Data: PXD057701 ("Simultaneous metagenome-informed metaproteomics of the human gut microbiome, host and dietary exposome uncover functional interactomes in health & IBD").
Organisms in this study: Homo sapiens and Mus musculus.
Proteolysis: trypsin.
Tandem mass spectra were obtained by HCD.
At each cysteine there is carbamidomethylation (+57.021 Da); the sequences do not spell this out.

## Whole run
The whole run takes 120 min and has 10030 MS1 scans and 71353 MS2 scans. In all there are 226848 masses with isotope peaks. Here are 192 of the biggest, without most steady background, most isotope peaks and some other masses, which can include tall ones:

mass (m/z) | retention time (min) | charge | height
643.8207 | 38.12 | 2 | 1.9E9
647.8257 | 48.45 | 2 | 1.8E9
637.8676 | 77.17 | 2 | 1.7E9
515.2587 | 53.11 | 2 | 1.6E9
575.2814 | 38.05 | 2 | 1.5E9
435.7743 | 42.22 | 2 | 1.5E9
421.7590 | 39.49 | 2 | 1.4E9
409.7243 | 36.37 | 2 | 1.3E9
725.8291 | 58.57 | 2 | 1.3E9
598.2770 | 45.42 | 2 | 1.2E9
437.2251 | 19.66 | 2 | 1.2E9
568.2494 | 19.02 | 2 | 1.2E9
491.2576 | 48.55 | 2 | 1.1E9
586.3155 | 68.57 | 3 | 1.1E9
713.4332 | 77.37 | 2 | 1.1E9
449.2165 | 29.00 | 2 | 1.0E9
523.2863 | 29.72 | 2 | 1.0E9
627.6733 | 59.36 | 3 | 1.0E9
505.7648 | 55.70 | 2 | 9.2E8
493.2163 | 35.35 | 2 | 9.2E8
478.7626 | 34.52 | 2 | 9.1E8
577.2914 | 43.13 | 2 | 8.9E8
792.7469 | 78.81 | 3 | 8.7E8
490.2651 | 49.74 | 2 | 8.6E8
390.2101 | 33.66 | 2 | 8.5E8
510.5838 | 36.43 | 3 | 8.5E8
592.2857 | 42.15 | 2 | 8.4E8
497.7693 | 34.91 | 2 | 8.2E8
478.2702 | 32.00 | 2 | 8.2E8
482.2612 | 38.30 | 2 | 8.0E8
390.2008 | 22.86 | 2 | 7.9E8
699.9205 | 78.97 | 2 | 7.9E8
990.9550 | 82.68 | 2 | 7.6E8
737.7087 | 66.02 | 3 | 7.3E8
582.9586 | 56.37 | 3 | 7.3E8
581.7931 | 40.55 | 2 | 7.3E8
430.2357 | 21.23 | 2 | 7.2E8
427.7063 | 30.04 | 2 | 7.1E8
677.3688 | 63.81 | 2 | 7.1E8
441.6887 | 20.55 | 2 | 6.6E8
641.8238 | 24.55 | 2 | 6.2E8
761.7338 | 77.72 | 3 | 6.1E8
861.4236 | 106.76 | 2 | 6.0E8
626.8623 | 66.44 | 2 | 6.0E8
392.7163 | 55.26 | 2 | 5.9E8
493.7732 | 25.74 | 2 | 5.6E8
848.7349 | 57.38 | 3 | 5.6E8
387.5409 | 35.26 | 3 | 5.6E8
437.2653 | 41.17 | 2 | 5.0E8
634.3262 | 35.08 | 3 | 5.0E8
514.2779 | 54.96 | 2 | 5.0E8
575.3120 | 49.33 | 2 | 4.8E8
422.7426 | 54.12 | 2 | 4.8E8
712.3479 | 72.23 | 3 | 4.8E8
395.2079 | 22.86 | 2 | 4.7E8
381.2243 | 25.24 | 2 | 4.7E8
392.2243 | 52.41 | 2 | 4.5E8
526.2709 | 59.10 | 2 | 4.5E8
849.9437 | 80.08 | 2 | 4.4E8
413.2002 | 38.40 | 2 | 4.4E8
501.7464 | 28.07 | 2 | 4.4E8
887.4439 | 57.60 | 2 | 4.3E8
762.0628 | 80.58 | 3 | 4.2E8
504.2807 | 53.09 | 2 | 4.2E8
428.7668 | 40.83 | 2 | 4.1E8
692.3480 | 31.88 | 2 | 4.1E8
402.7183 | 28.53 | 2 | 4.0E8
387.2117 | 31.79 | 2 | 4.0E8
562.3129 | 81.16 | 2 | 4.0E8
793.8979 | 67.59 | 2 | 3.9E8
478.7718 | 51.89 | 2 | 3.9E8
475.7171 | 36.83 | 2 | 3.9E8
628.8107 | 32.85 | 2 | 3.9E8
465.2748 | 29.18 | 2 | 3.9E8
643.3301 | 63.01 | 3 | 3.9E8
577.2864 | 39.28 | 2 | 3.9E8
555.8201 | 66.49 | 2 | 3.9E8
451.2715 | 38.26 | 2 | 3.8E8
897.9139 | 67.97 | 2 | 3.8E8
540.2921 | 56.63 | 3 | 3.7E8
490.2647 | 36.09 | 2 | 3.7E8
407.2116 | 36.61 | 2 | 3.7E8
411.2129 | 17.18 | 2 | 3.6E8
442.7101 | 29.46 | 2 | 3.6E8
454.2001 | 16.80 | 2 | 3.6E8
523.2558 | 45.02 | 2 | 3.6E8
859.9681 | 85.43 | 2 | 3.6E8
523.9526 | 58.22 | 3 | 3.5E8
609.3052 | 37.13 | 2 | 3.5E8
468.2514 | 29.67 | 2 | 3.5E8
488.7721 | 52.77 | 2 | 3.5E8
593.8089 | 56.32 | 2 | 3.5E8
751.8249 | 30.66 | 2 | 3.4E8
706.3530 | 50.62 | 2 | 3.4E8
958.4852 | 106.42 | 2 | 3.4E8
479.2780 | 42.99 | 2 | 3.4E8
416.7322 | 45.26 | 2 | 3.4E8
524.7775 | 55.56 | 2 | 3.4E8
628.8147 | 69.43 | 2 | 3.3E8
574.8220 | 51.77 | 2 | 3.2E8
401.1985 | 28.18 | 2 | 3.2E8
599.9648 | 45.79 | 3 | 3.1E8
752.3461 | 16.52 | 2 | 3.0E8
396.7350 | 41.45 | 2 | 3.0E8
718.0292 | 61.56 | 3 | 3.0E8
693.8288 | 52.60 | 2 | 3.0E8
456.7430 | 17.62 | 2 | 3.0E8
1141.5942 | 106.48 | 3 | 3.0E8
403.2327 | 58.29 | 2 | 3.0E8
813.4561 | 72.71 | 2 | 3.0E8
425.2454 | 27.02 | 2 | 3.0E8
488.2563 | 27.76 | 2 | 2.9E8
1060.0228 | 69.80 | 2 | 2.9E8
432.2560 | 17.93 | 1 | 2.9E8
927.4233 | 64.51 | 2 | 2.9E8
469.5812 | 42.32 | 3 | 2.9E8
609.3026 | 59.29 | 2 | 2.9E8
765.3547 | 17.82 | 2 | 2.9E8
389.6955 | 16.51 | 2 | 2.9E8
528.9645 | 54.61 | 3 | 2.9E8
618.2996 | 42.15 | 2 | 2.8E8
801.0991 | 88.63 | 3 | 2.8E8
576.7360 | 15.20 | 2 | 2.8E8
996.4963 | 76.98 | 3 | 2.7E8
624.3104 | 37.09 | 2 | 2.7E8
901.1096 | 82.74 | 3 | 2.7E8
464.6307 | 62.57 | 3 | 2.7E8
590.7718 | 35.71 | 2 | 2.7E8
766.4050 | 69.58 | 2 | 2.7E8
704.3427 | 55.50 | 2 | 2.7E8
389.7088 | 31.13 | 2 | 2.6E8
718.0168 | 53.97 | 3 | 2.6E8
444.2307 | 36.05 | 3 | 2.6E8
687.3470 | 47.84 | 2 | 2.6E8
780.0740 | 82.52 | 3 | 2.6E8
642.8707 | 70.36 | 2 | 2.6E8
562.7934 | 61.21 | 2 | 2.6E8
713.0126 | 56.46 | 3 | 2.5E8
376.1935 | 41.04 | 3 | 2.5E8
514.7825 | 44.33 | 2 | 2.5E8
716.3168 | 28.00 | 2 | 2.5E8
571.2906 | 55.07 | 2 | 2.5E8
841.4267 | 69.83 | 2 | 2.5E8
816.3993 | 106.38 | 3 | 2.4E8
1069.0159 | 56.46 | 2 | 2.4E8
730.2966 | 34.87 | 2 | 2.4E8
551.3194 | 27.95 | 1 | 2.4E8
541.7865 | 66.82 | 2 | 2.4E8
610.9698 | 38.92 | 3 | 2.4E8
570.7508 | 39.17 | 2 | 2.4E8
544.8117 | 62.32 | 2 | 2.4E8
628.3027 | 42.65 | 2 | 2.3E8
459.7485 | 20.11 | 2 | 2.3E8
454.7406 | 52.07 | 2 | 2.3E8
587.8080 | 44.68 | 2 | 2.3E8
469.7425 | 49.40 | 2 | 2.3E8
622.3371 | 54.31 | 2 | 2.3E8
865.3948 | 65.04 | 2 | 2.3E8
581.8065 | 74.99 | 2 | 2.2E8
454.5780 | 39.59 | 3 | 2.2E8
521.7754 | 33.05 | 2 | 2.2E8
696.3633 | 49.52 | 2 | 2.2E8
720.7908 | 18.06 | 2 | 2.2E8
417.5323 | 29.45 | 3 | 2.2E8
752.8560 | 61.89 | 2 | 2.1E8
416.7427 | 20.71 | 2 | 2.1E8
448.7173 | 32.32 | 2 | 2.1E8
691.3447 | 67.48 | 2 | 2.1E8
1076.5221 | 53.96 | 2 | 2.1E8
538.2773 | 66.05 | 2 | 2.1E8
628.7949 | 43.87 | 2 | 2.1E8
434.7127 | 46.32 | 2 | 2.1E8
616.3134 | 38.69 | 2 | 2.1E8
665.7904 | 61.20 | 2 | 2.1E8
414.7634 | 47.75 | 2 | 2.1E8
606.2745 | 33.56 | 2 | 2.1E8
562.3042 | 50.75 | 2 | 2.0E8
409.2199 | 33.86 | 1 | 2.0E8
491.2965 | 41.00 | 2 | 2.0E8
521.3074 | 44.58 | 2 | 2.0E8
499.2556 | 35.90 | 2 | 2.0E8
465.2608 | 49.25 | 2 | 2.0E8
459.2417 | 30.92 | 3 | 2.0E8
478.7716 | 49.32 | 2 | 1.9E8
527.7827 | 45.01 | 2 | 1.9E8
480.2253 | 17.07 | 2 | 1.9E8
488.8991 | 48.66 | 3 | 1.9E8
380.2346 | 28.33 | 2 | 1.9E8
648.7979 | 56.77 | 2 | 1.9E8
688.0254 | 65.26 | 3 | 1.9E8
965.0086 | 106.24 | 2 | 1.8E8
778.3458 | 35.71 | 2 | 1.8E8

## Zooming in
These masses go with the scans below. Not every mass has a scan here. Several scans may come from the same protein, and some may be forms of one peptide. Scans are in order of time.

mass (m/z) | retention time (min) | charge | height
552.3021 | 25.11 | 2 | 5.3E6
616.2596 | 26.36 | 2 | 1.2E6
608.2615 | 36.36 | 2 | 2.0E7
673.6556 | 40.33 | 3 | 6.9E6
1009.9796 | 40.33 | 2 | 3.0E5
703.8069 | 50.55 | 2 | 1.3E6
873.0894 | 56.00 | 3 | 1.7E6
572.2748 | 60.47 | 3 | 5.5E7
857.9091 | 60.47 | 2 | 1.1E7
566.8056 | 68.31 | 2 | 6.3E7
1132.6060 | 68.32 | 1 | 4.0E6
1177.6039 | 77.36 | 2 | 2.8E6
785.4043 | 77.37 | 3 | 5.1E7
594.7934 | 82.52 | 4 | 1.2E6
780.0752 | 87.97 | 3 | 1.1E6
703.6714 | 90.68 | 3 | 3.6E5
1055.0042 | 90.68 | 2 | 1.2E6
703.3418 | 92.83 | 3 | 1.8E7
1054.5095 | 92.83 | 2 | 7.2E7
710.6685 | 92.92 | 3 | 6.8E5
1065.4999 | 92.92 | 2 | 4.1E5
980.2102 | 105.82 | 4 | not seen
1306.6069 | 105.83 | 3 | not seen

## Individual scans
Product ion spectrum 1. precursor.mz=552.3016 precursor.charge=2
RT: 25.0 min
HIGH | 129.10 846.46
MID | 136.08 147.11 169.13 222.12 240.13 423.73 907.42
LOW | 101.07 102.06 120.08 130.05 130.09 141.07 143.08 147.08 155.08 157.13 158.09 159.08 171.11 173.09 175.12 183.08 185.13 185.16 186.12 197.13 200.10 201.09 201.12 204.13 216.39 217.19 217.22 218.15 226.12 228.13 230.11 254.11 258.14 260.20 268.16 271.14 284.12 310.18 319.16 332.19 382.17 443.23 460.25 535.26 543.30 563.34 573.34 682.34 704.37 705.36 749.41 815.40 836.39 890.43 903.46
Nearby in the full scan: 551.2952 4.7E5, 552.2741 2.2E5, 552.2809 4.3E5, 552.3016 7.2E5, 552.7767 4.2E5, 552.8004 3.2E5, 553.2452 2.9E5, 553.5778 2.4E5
Match: EKPGETTTLK 99%
Source protein: Carbonic anhydrase 6 (Ca6, P18761, Mus musculus)
Fragment assignments:
102.06,a1
129.10,y1-H2O
130.09,y1-NH3
147.11,y1
240.13,b2-H2O
258.14,b2
260.20,y2
284.12,PGE internal
423.73,y8 2+
543.30,precursor-H2O 2+
563.34,y5
749.41,y7
846.46,y8

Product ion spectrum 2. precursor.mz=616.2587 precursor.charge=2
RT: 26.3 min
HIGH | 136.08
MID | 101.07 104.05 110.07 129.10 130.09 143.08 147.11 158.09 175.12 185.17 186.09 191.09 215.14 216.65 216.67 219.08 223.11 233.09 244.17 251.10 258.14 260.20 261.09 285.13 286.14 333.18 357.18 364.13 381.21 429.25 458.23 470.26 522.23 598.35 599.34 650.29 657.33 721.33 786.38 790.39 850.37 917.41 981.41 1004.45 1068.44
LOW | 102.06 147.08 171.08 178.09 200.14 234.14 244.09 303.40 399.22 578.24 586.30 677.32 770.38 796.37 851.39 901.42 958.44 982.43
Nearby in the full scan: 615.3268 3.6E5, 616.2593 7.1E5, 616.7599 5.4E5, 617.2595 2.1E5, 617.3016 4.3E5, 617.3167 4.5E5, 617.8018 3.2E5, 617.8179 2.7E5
Match: YSMEAQAM(ox)ER 99%
Source protein: Mucin-2 (Muc5b, E9Q5I3, Mus musculus)
Fragment assignments:
101.07,imm Q
102.06,imm E
104.05,imm M
136.08,imm Y
158.09,y1-NH3
175.12,y1
223.11,a2
233.09,b2-H2O
251.10,b2
364.13,b3-H2O
458.23,y4-CH4SO
522.23,y4
650.29,y5
657.33,y6-CH4SO
721.33,y6
786.38,y7-CH4SO
850.37,y7
917.41,y8-CH4SO
981.41,y8
1004.45,y9-CH4SO
1068.44,y9

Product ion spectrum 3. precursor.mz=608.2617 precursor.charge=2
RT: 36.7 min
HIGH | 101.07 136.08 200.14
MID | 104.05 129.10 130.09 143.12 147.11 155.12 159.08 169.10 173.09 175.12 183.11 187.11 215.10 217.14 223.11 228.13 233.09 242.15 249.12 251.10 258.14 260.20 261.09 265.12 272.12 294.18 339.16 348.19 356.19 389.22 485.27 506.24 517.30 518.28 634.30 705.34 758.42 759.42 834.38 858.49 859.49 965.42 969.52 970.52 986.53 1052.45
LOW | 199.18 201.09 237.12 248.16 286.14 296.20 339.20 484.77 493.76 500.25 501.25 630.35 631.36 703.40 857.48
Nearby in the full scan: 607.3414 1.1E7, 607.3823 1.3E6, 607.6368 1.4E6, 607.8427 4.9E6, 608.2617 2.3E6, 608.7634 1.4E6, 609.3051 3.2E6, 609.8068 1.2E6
Against scan 2, this peptide measures about 15.99 Da lighter. Recurring here: that scan's b2 and y1. Moved by the same mass: scan 2's y4 to 506.24, y5 to 634.30, y6 to 705.34, y7 to 834.38, y8 to 965.42.
Match: YSMEAQAMER 99%
Source protein: Mucin-2 (Muc5b, E9Q5I3, Mus musculus)
Fragment assignments:
101.07,imm Q
104.05,imm M
136.08,imm Y
175.12,y1
223.11,a2
233.09,b2-H2O
251.10,b2
506.24,y4
634.30,y5
705.34,y6
834.38,y7
965.42,y8
1052.45,y9

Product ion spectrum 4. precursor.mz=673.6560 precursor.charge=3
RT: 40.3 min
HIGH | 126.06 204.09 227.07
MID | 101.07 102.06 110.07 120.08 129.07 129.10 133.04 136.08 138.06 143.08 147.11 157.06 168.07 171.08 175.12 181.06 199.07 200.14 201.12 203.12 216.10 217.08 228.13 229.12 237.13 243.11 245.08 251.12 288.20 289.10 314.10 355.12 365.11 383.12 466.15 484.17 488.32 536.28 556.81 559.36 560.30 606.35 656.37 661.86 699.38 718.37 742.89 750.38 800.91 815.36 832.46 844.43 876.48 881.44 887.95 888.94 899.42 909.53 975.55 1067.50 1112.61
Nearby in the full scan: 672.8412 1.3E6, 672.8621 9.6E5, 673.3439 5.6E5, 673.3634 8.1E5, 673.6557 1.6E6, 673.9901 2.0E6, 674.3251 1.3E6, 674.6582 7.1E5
Match: EDSSTCQVHVN(hexnac)ATVLR 90%
Source protein: Mucin-2 (Muc5b, E9Q5I3, Mus musculus)
Fragment assignments:
101.07,imm Q
102.06,a1
110.07,imm H
133.04,imm C(cam)
175.12,y1
217.08,a2
227.07,b2-H2O
245.08,b2
288.20,y2
314.10,b3-H2O
488.32,y4
556.81,y8 2+
559.36,y5
606.35,y9 2+
661.86,y10-NH3 2+
750.38,y11 2+
800.91,y12 2+
844.43,y13 2+
876.48,y6
887.95,y14 2+
975.55,y7
1112.61,y8

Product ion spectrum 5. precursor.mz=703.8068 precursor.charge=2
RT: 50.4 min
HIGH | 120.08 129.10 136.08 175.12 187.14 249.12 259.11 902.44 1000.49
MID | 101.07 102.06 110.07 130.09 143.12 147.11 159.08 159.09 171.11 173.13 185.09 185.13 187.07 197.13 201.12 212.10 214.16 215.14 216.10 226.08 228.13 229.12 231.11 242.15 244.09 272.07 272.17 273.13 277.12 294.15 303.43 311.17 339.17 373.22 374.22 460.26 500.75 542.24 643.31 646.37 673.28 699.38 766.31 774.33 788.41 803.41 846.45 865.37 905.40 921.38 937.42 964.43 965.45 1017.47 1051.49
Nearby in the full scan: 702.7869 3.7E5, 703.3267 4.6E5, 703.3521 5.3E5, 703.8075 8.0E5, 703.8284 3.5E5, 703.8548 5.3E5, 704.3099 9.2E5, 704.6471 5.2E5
Match: ENLEFTMTNNGH 75%; or anything else 25%
Source protein: Carbonic anhydrase 6 (Ca6, P18761, Mus musculus), if the peptide is right
Fragment assignments:
102.06,a1
110.07,imm H
120.08,imm F
216.10,a2
226.08,b2-H2O
244.09,b2
339.17,b3-H2O
542.24,y5
673.28,y6
774.33,y7
865.37,b7
921.38,y8

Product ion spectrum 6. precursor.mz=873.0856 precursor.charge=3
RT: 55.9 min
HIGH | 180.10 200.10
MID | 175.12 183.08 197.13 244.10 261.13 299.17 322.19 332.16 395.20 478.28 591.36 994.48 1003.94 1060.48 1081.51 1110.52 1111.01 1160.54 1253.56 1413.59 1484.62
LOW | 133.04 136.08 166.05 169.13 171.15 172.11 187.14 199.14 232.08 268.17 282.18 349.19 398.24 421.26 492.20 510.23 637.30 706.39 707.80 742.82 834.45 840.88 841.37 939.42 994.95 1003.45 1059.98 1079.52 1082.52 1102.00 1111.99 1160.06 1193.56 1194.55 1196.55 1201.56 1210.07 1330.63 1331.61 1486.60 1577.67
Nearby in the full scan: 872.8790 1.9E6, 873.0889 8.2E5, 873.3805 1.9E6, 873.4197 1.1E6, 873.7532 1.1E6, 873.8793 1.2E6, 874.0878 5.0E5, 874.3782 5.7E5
Match: AQVVTIENSVMDHNNNTIQNGYR 99%
Source protein: Carbonic anhydrase 6 (Ca6, P18761, Mus musculus)
Fragment assignments:
136.08,imm Y
172.11,a2
175.12,y1
183.08,b2-NH3
200.10,b2
299.17,b3
395.20,y3
398.24,b4
637.30,y5
994.95,y17-NH3 2+
1003.45,y17 2+
1003.94,y17 2+ isotope
1059.98,y18 2+
1079.52,y9
1102.00,y19-NH3 2+
1110.52,y19 2+
1160.06,y20 2+
1193.56,y10
1330.63,y11

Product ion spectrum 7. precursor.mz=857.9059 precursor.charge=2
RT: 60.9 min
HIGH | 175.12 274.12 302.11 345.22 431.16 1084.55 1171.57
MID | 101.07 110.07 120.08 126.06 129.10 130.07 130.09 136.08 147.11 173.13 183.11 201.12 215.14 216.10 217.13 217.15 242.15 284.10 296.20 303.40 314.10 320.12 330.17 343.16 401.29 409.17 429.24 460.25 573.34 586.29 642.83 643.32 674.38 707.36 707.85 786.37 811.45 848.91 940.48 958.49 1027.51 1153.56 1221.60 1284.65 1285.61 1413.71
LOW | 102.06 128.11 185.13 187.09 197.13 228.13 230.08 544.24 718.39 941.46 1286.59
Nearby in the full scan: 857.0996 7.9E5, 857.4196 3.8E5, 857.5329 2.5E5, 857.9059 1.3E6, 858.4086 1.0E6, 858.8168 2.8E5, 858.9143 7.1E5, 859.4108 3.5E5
Match: DWELSGSEHTIDGIR 99%
Source protein: Carbonic anhydrase 6 (Ca6, P18761, Mus musculus)
Fragment assignments:
102.06,imm E
110.07,imm H
173.13,LS-CO internal
175.12,y1
183.11,LS-H2O internal
197.13,TI-H2O internal
201.12,LS internal
215.14,TI internal
274.12,a2
284.10,b2-H2O
302.11,b2
330.17,ELS internal
345.22,y3
431.16,b3
460.25,y4
544.24,b4
573.34,y5
586.29,y11 2+
642.83,y12 2+
674.38,y6
707.36,y13 2+
811.45,y7
848.91,precursor-H2O 2+
940.48,y8
1027.51,y9
1084.55,y10
1153.56,y11-H2O
1171.57,y11
1284.65,y12
1413.71,y13

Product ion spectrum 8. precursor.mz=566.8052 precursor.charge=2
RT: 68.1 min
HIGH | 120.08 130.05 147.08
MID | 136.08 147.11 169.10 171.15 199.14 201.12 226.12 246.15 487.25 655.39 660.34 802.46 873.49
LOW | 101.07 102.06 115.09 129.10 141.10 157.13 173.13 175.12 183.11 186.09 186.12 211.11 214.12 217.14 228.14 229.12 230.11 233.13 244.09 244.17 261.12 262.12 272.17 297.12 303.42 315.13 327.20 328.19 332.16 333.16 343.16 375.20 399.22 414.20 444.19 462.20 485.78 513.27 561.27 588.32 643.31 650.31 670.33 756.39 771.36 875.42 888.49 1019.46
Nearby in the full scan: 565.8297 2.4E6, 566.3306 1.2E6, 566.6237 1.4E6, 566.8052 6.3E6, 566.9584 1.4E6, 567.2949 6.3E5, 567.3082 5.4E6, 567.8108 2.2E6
Match: VVEANFLNVQ 99%
Source protein: Carbonic anhydrase 6 (Ca6, P18761, Mus musculus)
Fragment assignments:
101.07,imm Q
102.06,imm E
120.08,imm F
130.05,y1-NH3
147.08,y1
171.15,a2
186.09,AN internal
186.12,NV-CO internal
199.14,b2
214.12,NV internal
228.14,y2-H2O
229.12,y2-NH3
246.15,y2
262.12,NF internal
297.12,EAN-H2O internal
315.13,EAN internal
327.20,LNV internal
328.19,b3
333.16,ANF internal
343.16,y3-NH3
375.20,NFL internal
399.22,b4
414.20,VEAN internal
462.20,EANF internal
513.27,b5
643.31,b6-NH3
660.34,b6
756.39,b7-NH3

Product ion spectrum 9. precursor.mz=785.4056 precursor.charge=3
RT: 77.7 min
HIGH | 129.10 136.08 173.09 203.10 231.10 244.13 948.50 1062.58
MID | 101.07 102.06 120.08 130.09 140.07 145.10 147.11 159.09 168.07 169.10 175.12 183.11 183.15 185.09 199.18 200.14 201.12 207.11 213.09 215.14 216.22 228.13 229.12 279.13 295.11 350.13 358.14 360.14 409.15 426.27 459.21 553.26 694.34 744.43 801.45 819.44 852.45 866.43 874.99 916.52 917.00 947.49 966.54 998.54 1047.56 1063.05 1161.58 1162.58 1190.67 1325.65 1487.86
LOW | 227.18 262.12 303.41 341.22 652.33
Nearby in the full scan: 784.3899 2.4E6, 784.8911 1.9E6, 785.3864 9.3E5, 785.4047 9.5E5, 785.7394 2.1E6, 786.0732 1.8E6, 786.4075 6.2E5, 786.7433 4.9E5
Match: TEEVM(ox)FNPSLKPLSLVNYEK 99%
Source protein: Carbonic anhydrase 6 (Ca6, P18761, Mus musculus)
Fragment assignments:
102.06,imm E
120.08,imm F
129.10,y1-H2O
130.09,y1-NH3
136.08,imm Y
147.11,y1
183.11,SL-H2O internal
185.09,PS internal
201.12,SL internal
203.10,a2
213.09,b2-H2O
229.12,EV internal
231.10,b2
262.12,FN internal
295.11,M(ox)F internal
360.14,b3
409.15,M(ox)FN internal
426.27,PSLK internal
459.21,b4
553.26,y4
652.33,y5
744.43,y13 2+
801.45,y14 2+
852.45,y7
874.99,y15 2+
948.50,y16 2+
1062.58,y9
1190.67,y10
1487.86,y13

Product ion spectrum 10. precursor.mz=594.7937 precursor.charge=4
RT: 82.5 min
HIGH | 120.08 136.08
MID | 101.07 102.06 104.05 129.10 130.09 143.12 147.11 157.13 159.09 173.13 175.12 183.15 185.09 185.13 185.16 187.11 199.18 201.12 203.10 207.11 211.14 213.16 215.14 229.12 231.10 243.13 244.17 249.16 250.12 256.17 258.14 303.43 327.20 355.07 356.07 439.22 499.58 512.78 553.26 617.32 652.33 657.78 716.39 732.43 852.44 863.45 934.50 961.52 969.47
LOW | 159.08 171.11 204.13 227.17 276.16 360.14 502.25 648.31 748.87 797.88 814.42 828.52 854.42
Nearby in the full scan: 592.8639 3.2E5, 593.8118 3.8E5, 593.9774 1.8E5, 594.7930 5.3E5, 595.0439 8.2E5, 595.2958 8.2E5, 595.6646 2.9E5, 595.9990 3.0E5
Match: TEEVMFNPSLKPLSLVNYEK + a calcium ion in place of two protons (+37.947 Da) (site open) 40%; or anything else 60%
Source protein: Carbonic anhydrase 6 (Ca6, P18761, Mus musculus), if the peptide is right
Fragment assignments:
102.06,imm E
104.05,imm M
120.08,imm F
129.10,y1-H2O
130.09,y1-NH3
136.08,imm Y
147.11,y1
173.13,SL-CO internal
183.15,PL-CO internal
185.09,PS internal
185.16,LV-CO internal
201.12,SL internal
203.10,a2
211.14,PL internal
213.16,LV internal
231.10,b2
258.14,y2-H2O
276.16,y2
327.20,LVN internal
439.22,y3
553.26,y4
652.33,y5
657.78,b11 2+
852.44,y7
969.47,b17 2+

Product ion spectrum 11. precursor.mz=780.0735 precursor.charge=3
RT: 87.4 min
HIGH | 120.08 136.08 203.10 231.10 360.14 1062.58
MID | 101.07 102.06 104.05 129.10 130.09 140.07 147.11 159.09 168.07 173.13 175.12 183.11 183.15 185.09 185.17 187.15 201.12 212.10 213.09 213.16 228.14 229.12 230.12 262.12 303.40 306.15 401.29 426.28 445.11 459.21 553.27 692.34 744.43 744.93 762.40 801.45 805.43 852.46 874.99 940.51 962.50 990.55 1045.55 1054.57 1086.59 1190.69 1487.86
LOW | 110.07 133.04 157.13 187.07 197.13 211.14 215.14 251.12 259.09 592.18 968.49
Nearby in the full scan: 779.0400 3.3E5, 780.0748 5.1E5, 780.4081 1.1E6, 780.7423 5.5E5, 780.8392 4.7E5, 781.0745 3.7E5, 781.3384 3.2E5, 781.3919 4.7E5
Compared with scan 9, the neutral mass is about 16.00 Da lighter. The peaks in common include scan 9's y4, y7, y9, y10, y13, y13 2+, y14 2+ and y15 2+. Shifted by that mass, divided by the ion's charge: that scan's y16 2+ to 940.51.
Match: TEEVMFNPSLKPLSLVNYEK 99%
Source protein: Carbonic anhydrase 6 (Ca6, P18761, Mus musculus)
Fragment assignments:
102.06,imm E
104.05,imm M
120.08,imm F
129.10,y1-H2O
130.09,y1-NH3
136.08,imm Y
147.11,y1
173.13,SL-CO internal
183.11,SL-H2O internal
183.15,PL-CO internal
185.09,PS internal
185.17,LV-CO internal
201.12,SL internal
203.10,a2
211.14,PL internal
212.10,NP internal
213.09,b2-H2O
213.16,LV internal
229.12,EV internal
231.10,b2
259.09,EE internal
262.12,FN internal
360.14,b3
426.28,PSLK internal
459.21,b4
553.27,y4
744.43,y13 2+
744.93,y13 2+ isotope
801.45,y14 2+
852.46,y7
874.99,y15 2+
940.51,y16 2+
1045.55,y9-NH3
1054.57,y18 2+
1062.58,y9
1190.69,y10
1487.86,y13

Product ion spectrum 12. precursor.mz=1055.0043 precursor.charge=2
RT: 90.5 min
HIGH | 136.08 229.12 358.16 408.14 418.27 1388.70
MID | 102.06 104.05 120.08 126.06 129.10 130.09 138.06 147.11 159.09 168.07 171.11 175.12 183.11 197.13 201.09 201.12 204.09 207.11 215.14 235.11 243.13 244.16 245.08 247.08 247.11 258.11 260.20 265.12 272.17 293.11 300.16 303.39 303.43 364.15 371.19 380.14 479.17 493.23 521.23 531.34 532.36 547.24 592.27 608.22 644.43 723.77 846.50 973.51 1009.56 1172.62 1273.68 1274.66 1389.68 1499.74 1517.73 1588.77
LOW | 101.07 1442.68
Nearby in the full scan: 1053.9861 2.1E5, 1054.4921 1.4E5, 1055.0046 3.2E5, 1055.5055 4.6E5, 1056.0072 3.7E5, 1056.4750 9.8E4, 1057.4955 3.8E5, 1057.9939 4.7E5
Match: IDEYAEN(deam)TYYSDIISALK 95%
Source protein: Carbonic anhydrase 6 (Ca6, P18761, Mus musculus)
Fragment assignments:
102.06,imm E
129.10,y1-H2O
130.09,y1-NH3
136.08,imm Y
147.11,y1
201.09,AE internal
201.12,a2
207.11,YA-CO internal
229.12,b2
235.11,YA internal
245.08,DE internal
247.11,TY-H2O internal
260.20,y2
265.12,TY internal
293.11,EY internal
358.16,b3
364.15,EYA internal
380.14,N(deam)TY internal
408.14,DEY internal
418.27,y4
493.23,a4
521.23,b4
531.34,y5
592.27,b5
644.43,y6
846.50,y8
1009.56,y9
1172.62,y10
1273.68,y11
1388.70,y12
1499.74,y13-H2O
1517.73,y13
1588.77,y14

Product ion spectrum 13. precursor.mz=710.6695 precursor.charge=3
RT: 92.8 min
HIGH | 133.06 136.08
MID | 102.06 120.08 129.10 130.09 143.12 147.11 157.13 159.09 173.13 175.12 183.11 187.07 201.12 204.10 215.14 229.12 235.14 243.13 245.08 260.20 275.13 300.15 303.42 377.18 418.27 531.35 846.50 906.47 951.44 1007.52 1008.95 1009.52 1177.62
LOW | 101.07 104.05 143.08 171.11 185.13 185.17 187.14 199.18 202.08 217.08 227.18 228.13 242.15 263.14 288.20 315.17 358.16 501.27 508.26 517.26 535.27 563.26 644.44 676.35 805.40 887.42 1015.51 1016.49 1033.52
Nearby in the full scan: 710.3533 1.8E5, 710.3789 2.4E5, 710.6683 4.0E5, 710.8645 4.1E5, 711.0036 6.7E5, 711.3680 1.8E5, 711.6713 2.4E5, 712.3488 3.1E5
Against scan 12, this peptide measures about 20.99 Da heavier. The peaks in common include scan 12's b2, b3, y1, y2, y4, y5, y6 and y8.
Match: IDEYAENTYYSDIISALK + a sodium ion in place of a proton (+21.982 Da) (site open) 90%
Source protein: Carbonic anhydrase 6 (Ca6, P18761, Mus musculus)
Fragment assignments:
102.06,imm E
129.10,y1-H2O
130.09,y1-NH3
136.08,imm Y
147.11,y1
201.12,a2
229.12,b2
260.20,y2
358.16,b3
418.27,y4
531.35,y5
644.44,y6
805.40,y14 2+
846.50,y8
951.44,y16 2+
1008.95,y17 2+

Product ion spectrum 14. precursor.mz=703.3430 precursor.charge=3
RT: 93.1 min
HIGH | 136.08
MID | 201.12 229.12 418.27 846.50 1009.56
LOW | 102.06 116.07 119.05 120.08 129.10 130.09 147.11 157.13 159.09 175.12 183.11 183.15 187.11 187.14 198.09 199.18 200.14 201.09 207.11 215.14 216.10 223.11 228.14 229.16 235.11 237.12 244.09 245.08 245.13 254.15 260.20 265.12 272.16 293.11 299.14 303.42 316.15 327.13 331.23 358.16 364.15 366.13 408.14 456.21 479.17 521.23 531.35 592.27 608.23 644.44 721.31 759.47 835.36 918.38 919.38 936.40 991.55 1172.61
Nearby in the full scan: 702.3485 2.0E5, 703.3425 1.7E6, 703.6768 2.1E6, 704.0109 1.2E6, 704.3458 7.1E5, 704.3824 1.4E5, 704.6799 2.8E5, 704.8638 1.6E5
Against scan 12, this peptide measures about 0.99 Da lighter. Recurring here: that scan's y1, y2, y4, y5, y6, y8, y9 and y10.
Match: IDEYAENTYYSDIISALK 99%
Source protein: Carbonic anhydrase 6 (Ca6, P18761, Mus musculus)
Fragment assignments:
102.06,imm E
129.10,y1-H2O
130.09,y1-NH3
136.08,imm Y
147.11,y1
198.09,NT-H2O internal
201.09,AE internal
201.12,a2
207.11,YA-CO internal
216.10,NT internal
229.12,b2
235.11,YA internal
237.12,TY-CO internal
244.09,EN internal
245.08,DE internal
254.15,ISA-H2O internal
260.20,y2
265.12,TY internal
272.16,ISA internal
293.11,EY internal
316.15,SDI internal
331.23,y3
358.16,b3
364.15,EYA internal
366.13,YSD internal
408.14,DEY internal
418.27,y4
521.23,b4
531.35,y5
592.27,b5
644.44,y6
721.31,b6
759.47,y7
846.50,y8
918.38,b8-H2O
919.38,b8-NH3
936.40,b8
991.55,y9-H2O
1009.56,y9
1172.61,y10

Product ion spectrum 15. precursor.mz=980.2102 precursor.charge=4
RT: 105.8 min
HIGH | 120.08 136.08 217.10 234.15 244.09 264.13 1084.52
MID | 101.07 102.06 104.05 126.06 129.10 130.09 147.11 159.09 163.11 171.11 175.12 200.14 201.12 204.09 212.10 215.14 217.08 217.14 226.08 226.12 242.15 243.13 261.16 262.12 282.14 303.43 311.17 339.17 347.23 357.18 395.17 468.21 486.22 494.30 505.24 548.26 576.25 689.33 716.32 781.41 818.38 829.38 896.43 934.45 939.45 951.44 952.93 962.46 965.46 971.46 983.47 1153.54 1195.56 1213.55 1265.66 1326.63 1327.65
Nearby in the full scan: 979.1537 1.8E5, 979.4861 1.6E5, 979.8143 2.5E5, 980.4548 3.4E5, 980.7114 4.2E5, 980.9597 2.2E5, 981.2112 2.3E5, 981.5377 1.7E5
Match: ENLEFTMTNNGHTVSIDLPPSMYLETSDGTEFISK 90%
Source protein: Carbonic anhydrase 6 (Ca6, P18761, Mus musculus)
Fragment assignments:
102.06,a1
104.05,imm M
120.08,imm F
129.10,y1-H2O
130.09,y1-NH3
136.08,imm Y
147.11,y1
201.12,TV internal
215.14,LE-CO internal
226.08,b2-H2O
234.15,y2
243.13,LE internal
244.09,b2
261.16,FI internal
264.13,PPS-H2O internal
282.14,PPS internal
339.17,b3-H2O
347.23,y3
357.18,b3
468.21,b4-H2O
486.22,b4
494.30,y4
576.25,PPSMY internal
689.33,PPSMYL internal
716.32,b6-H2O
781.41,y7
896.43,y8
951.44,y17 2+
965.46,y9-H2O
983.47,y9
1084.52,y10
1195.56,y11-H2O
1213.55,y11
1326.63,y12

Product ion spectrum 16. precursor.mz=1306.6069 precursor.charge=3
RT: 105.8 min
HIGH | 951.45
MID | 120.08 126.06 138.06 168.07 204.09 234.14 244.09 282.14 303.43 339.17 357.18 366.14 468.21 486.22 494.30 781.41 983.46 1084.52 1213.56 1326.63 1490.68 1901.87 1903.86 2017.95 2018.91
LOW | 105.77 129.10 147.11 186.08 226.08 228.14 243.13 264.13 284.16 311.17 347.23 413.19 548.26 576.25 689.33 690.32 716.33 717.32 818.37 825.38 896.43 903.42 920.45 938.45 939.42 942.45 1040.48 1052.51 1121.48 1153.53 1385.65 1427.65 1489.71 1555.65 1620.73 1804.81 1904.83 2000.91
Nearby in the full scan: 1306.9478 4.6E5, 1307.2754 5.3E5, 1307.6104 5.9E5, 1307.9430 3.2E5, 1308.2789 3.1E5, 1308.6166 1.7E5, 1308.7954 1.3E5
Same neutral mass as scan 15, in a different charge state and at about the same time. Shared peaks include that scan's y4, y7, y8, y9, y10, y11, y12 and y17 2+.
Match: ENLEFTMTNNGHTVSIDLPPSMYLETSDGTEFISK 99%
Source protein: Carbonic anhydrase 6 (Ca6, P18761, Mus musculus)
Fragment assignments:
120.08,imm F
129.10,y1-H2O
147.11,y1
226.08,b2-H2O
228.14,NL internal
234.14,y2
243.13,LE internal
244.09,b2
264.13,PPS-H2O internal
282.14,PPS internal
339.17,b3-H2O
347.23,y3
357.18,b3
413.19,PPSM internal
468.21,b4-H2O
486.22,b4
494.30,y4
576.25,PPSMY internal
689.33,PPSMYL internal
716.33,b6-H2O
717.32,b6-NH3
781.41,y7
896.43,y8
942.45,y17-H2O 2+
951.45,y17 2+
983.46,y9
1084.52,y10
1213.56,y11
1326.63,y12
1489.71,y13
1620.73,y14
1804.81,y16
1901.87,y17
1903.86,b17

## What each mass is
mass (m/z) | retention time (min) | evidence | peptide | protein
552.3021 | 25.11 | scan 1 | EKPGETTTLK | Ca6
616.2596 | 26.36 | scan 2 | YSMEAQAM(ox)ER | Muc5b
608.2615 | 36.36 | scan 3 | YSMEAQAMER | Muc5b
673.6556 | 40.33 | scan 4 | EDSSTCQVHVN(hexnac)ATVLR | Muc5b
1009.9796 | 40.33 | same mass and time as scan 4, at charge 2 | EDSSTCQVHVN(hexnac)ATVLR | Muc5b
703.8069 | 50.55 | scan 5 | ENLEFTMTNNGH (uncertain) | Ca6, if the peptide is right
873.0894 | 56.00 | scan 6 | AQVVTIENSVMDHNNNTIQNGYR | Ca6
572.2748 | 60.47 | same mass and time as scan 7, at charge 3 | DWELSGSEHTIDGIR | Ca6
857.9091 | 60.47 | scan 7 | DWELSGSEHTIDGIR | Ca6
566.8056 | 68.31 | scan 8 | VVEANFLNVQ | Ca6
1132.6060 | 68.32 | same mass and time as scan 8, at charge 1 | VVEANFLNVQ | Ca6
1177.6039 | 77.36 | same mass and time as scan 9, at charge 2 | TEEVM(ox)FNPSLKPLSLVNYEK | Ca6
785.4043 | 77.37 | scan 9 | TEEVM(ox)FNPSLKPLSLVNYEK | Ca6
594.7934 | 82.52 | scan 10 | TEEVMFNPSLKPLSLVNYEK + a calcium ion in place of two protons (+37.947 Da) (site open) (only a guess) | Ca6, if the peptide is right
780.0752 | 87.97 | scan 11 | TEEVMFNPSLKPLSLVNYEK | Ca6
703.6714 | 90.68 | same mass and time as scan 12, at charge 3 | IDEYAEN(deam)TYYSDIISALK | Ca6
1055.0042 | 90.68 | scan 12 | IDEYAEN(deam)TYYSDIISALK | Ca6
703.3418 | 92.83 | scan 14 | IDEYAENTYYSDIISALK | Ca6
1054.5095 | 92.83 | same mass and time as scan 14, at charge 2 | IDEYAENTYYSDIISALK | Ca6
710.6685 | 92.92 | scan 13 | IDEYAENTYYSDIISALK with a sodium ion in place of a proton (+21.982 Da) (unlocalised) | Ca6
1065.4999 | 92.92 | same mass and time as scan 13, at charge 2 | IDEYAENTYYSDIISALK and a sodium ion in place of a proton (+21.982 Da), position not fixed by the fragments | Ca6
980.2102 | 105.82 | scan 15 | ENLEFTMTNNGHTVSIDLPPSMYLETSDGTEFISK | Ca6
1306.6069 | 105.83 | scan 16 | ENLEFTMTNNGHTVSIDLPPSMYLETSDGTEFISK | Ca6

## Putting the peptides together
- Scans 1, 6, 7, 8, 9, 11, 12, 13, 14, 15 and 16: 7 peptides of Carbonic anhydrase 6 (Ca6, P18761, Mus musculus). These scans cover residues 53-107, 117-131, 167-184, 187-196, 241-263 and 272-281 of its 317 residues. Scans 5 and 10 may belong here too.
- Scans 2, 3 and 4: 2 peptides of Mucin-2 (Muc5b, E9Q5I3, Mus musculus). These scans cover residues 4701-4716 and 4739-4748 of its 4800 residues.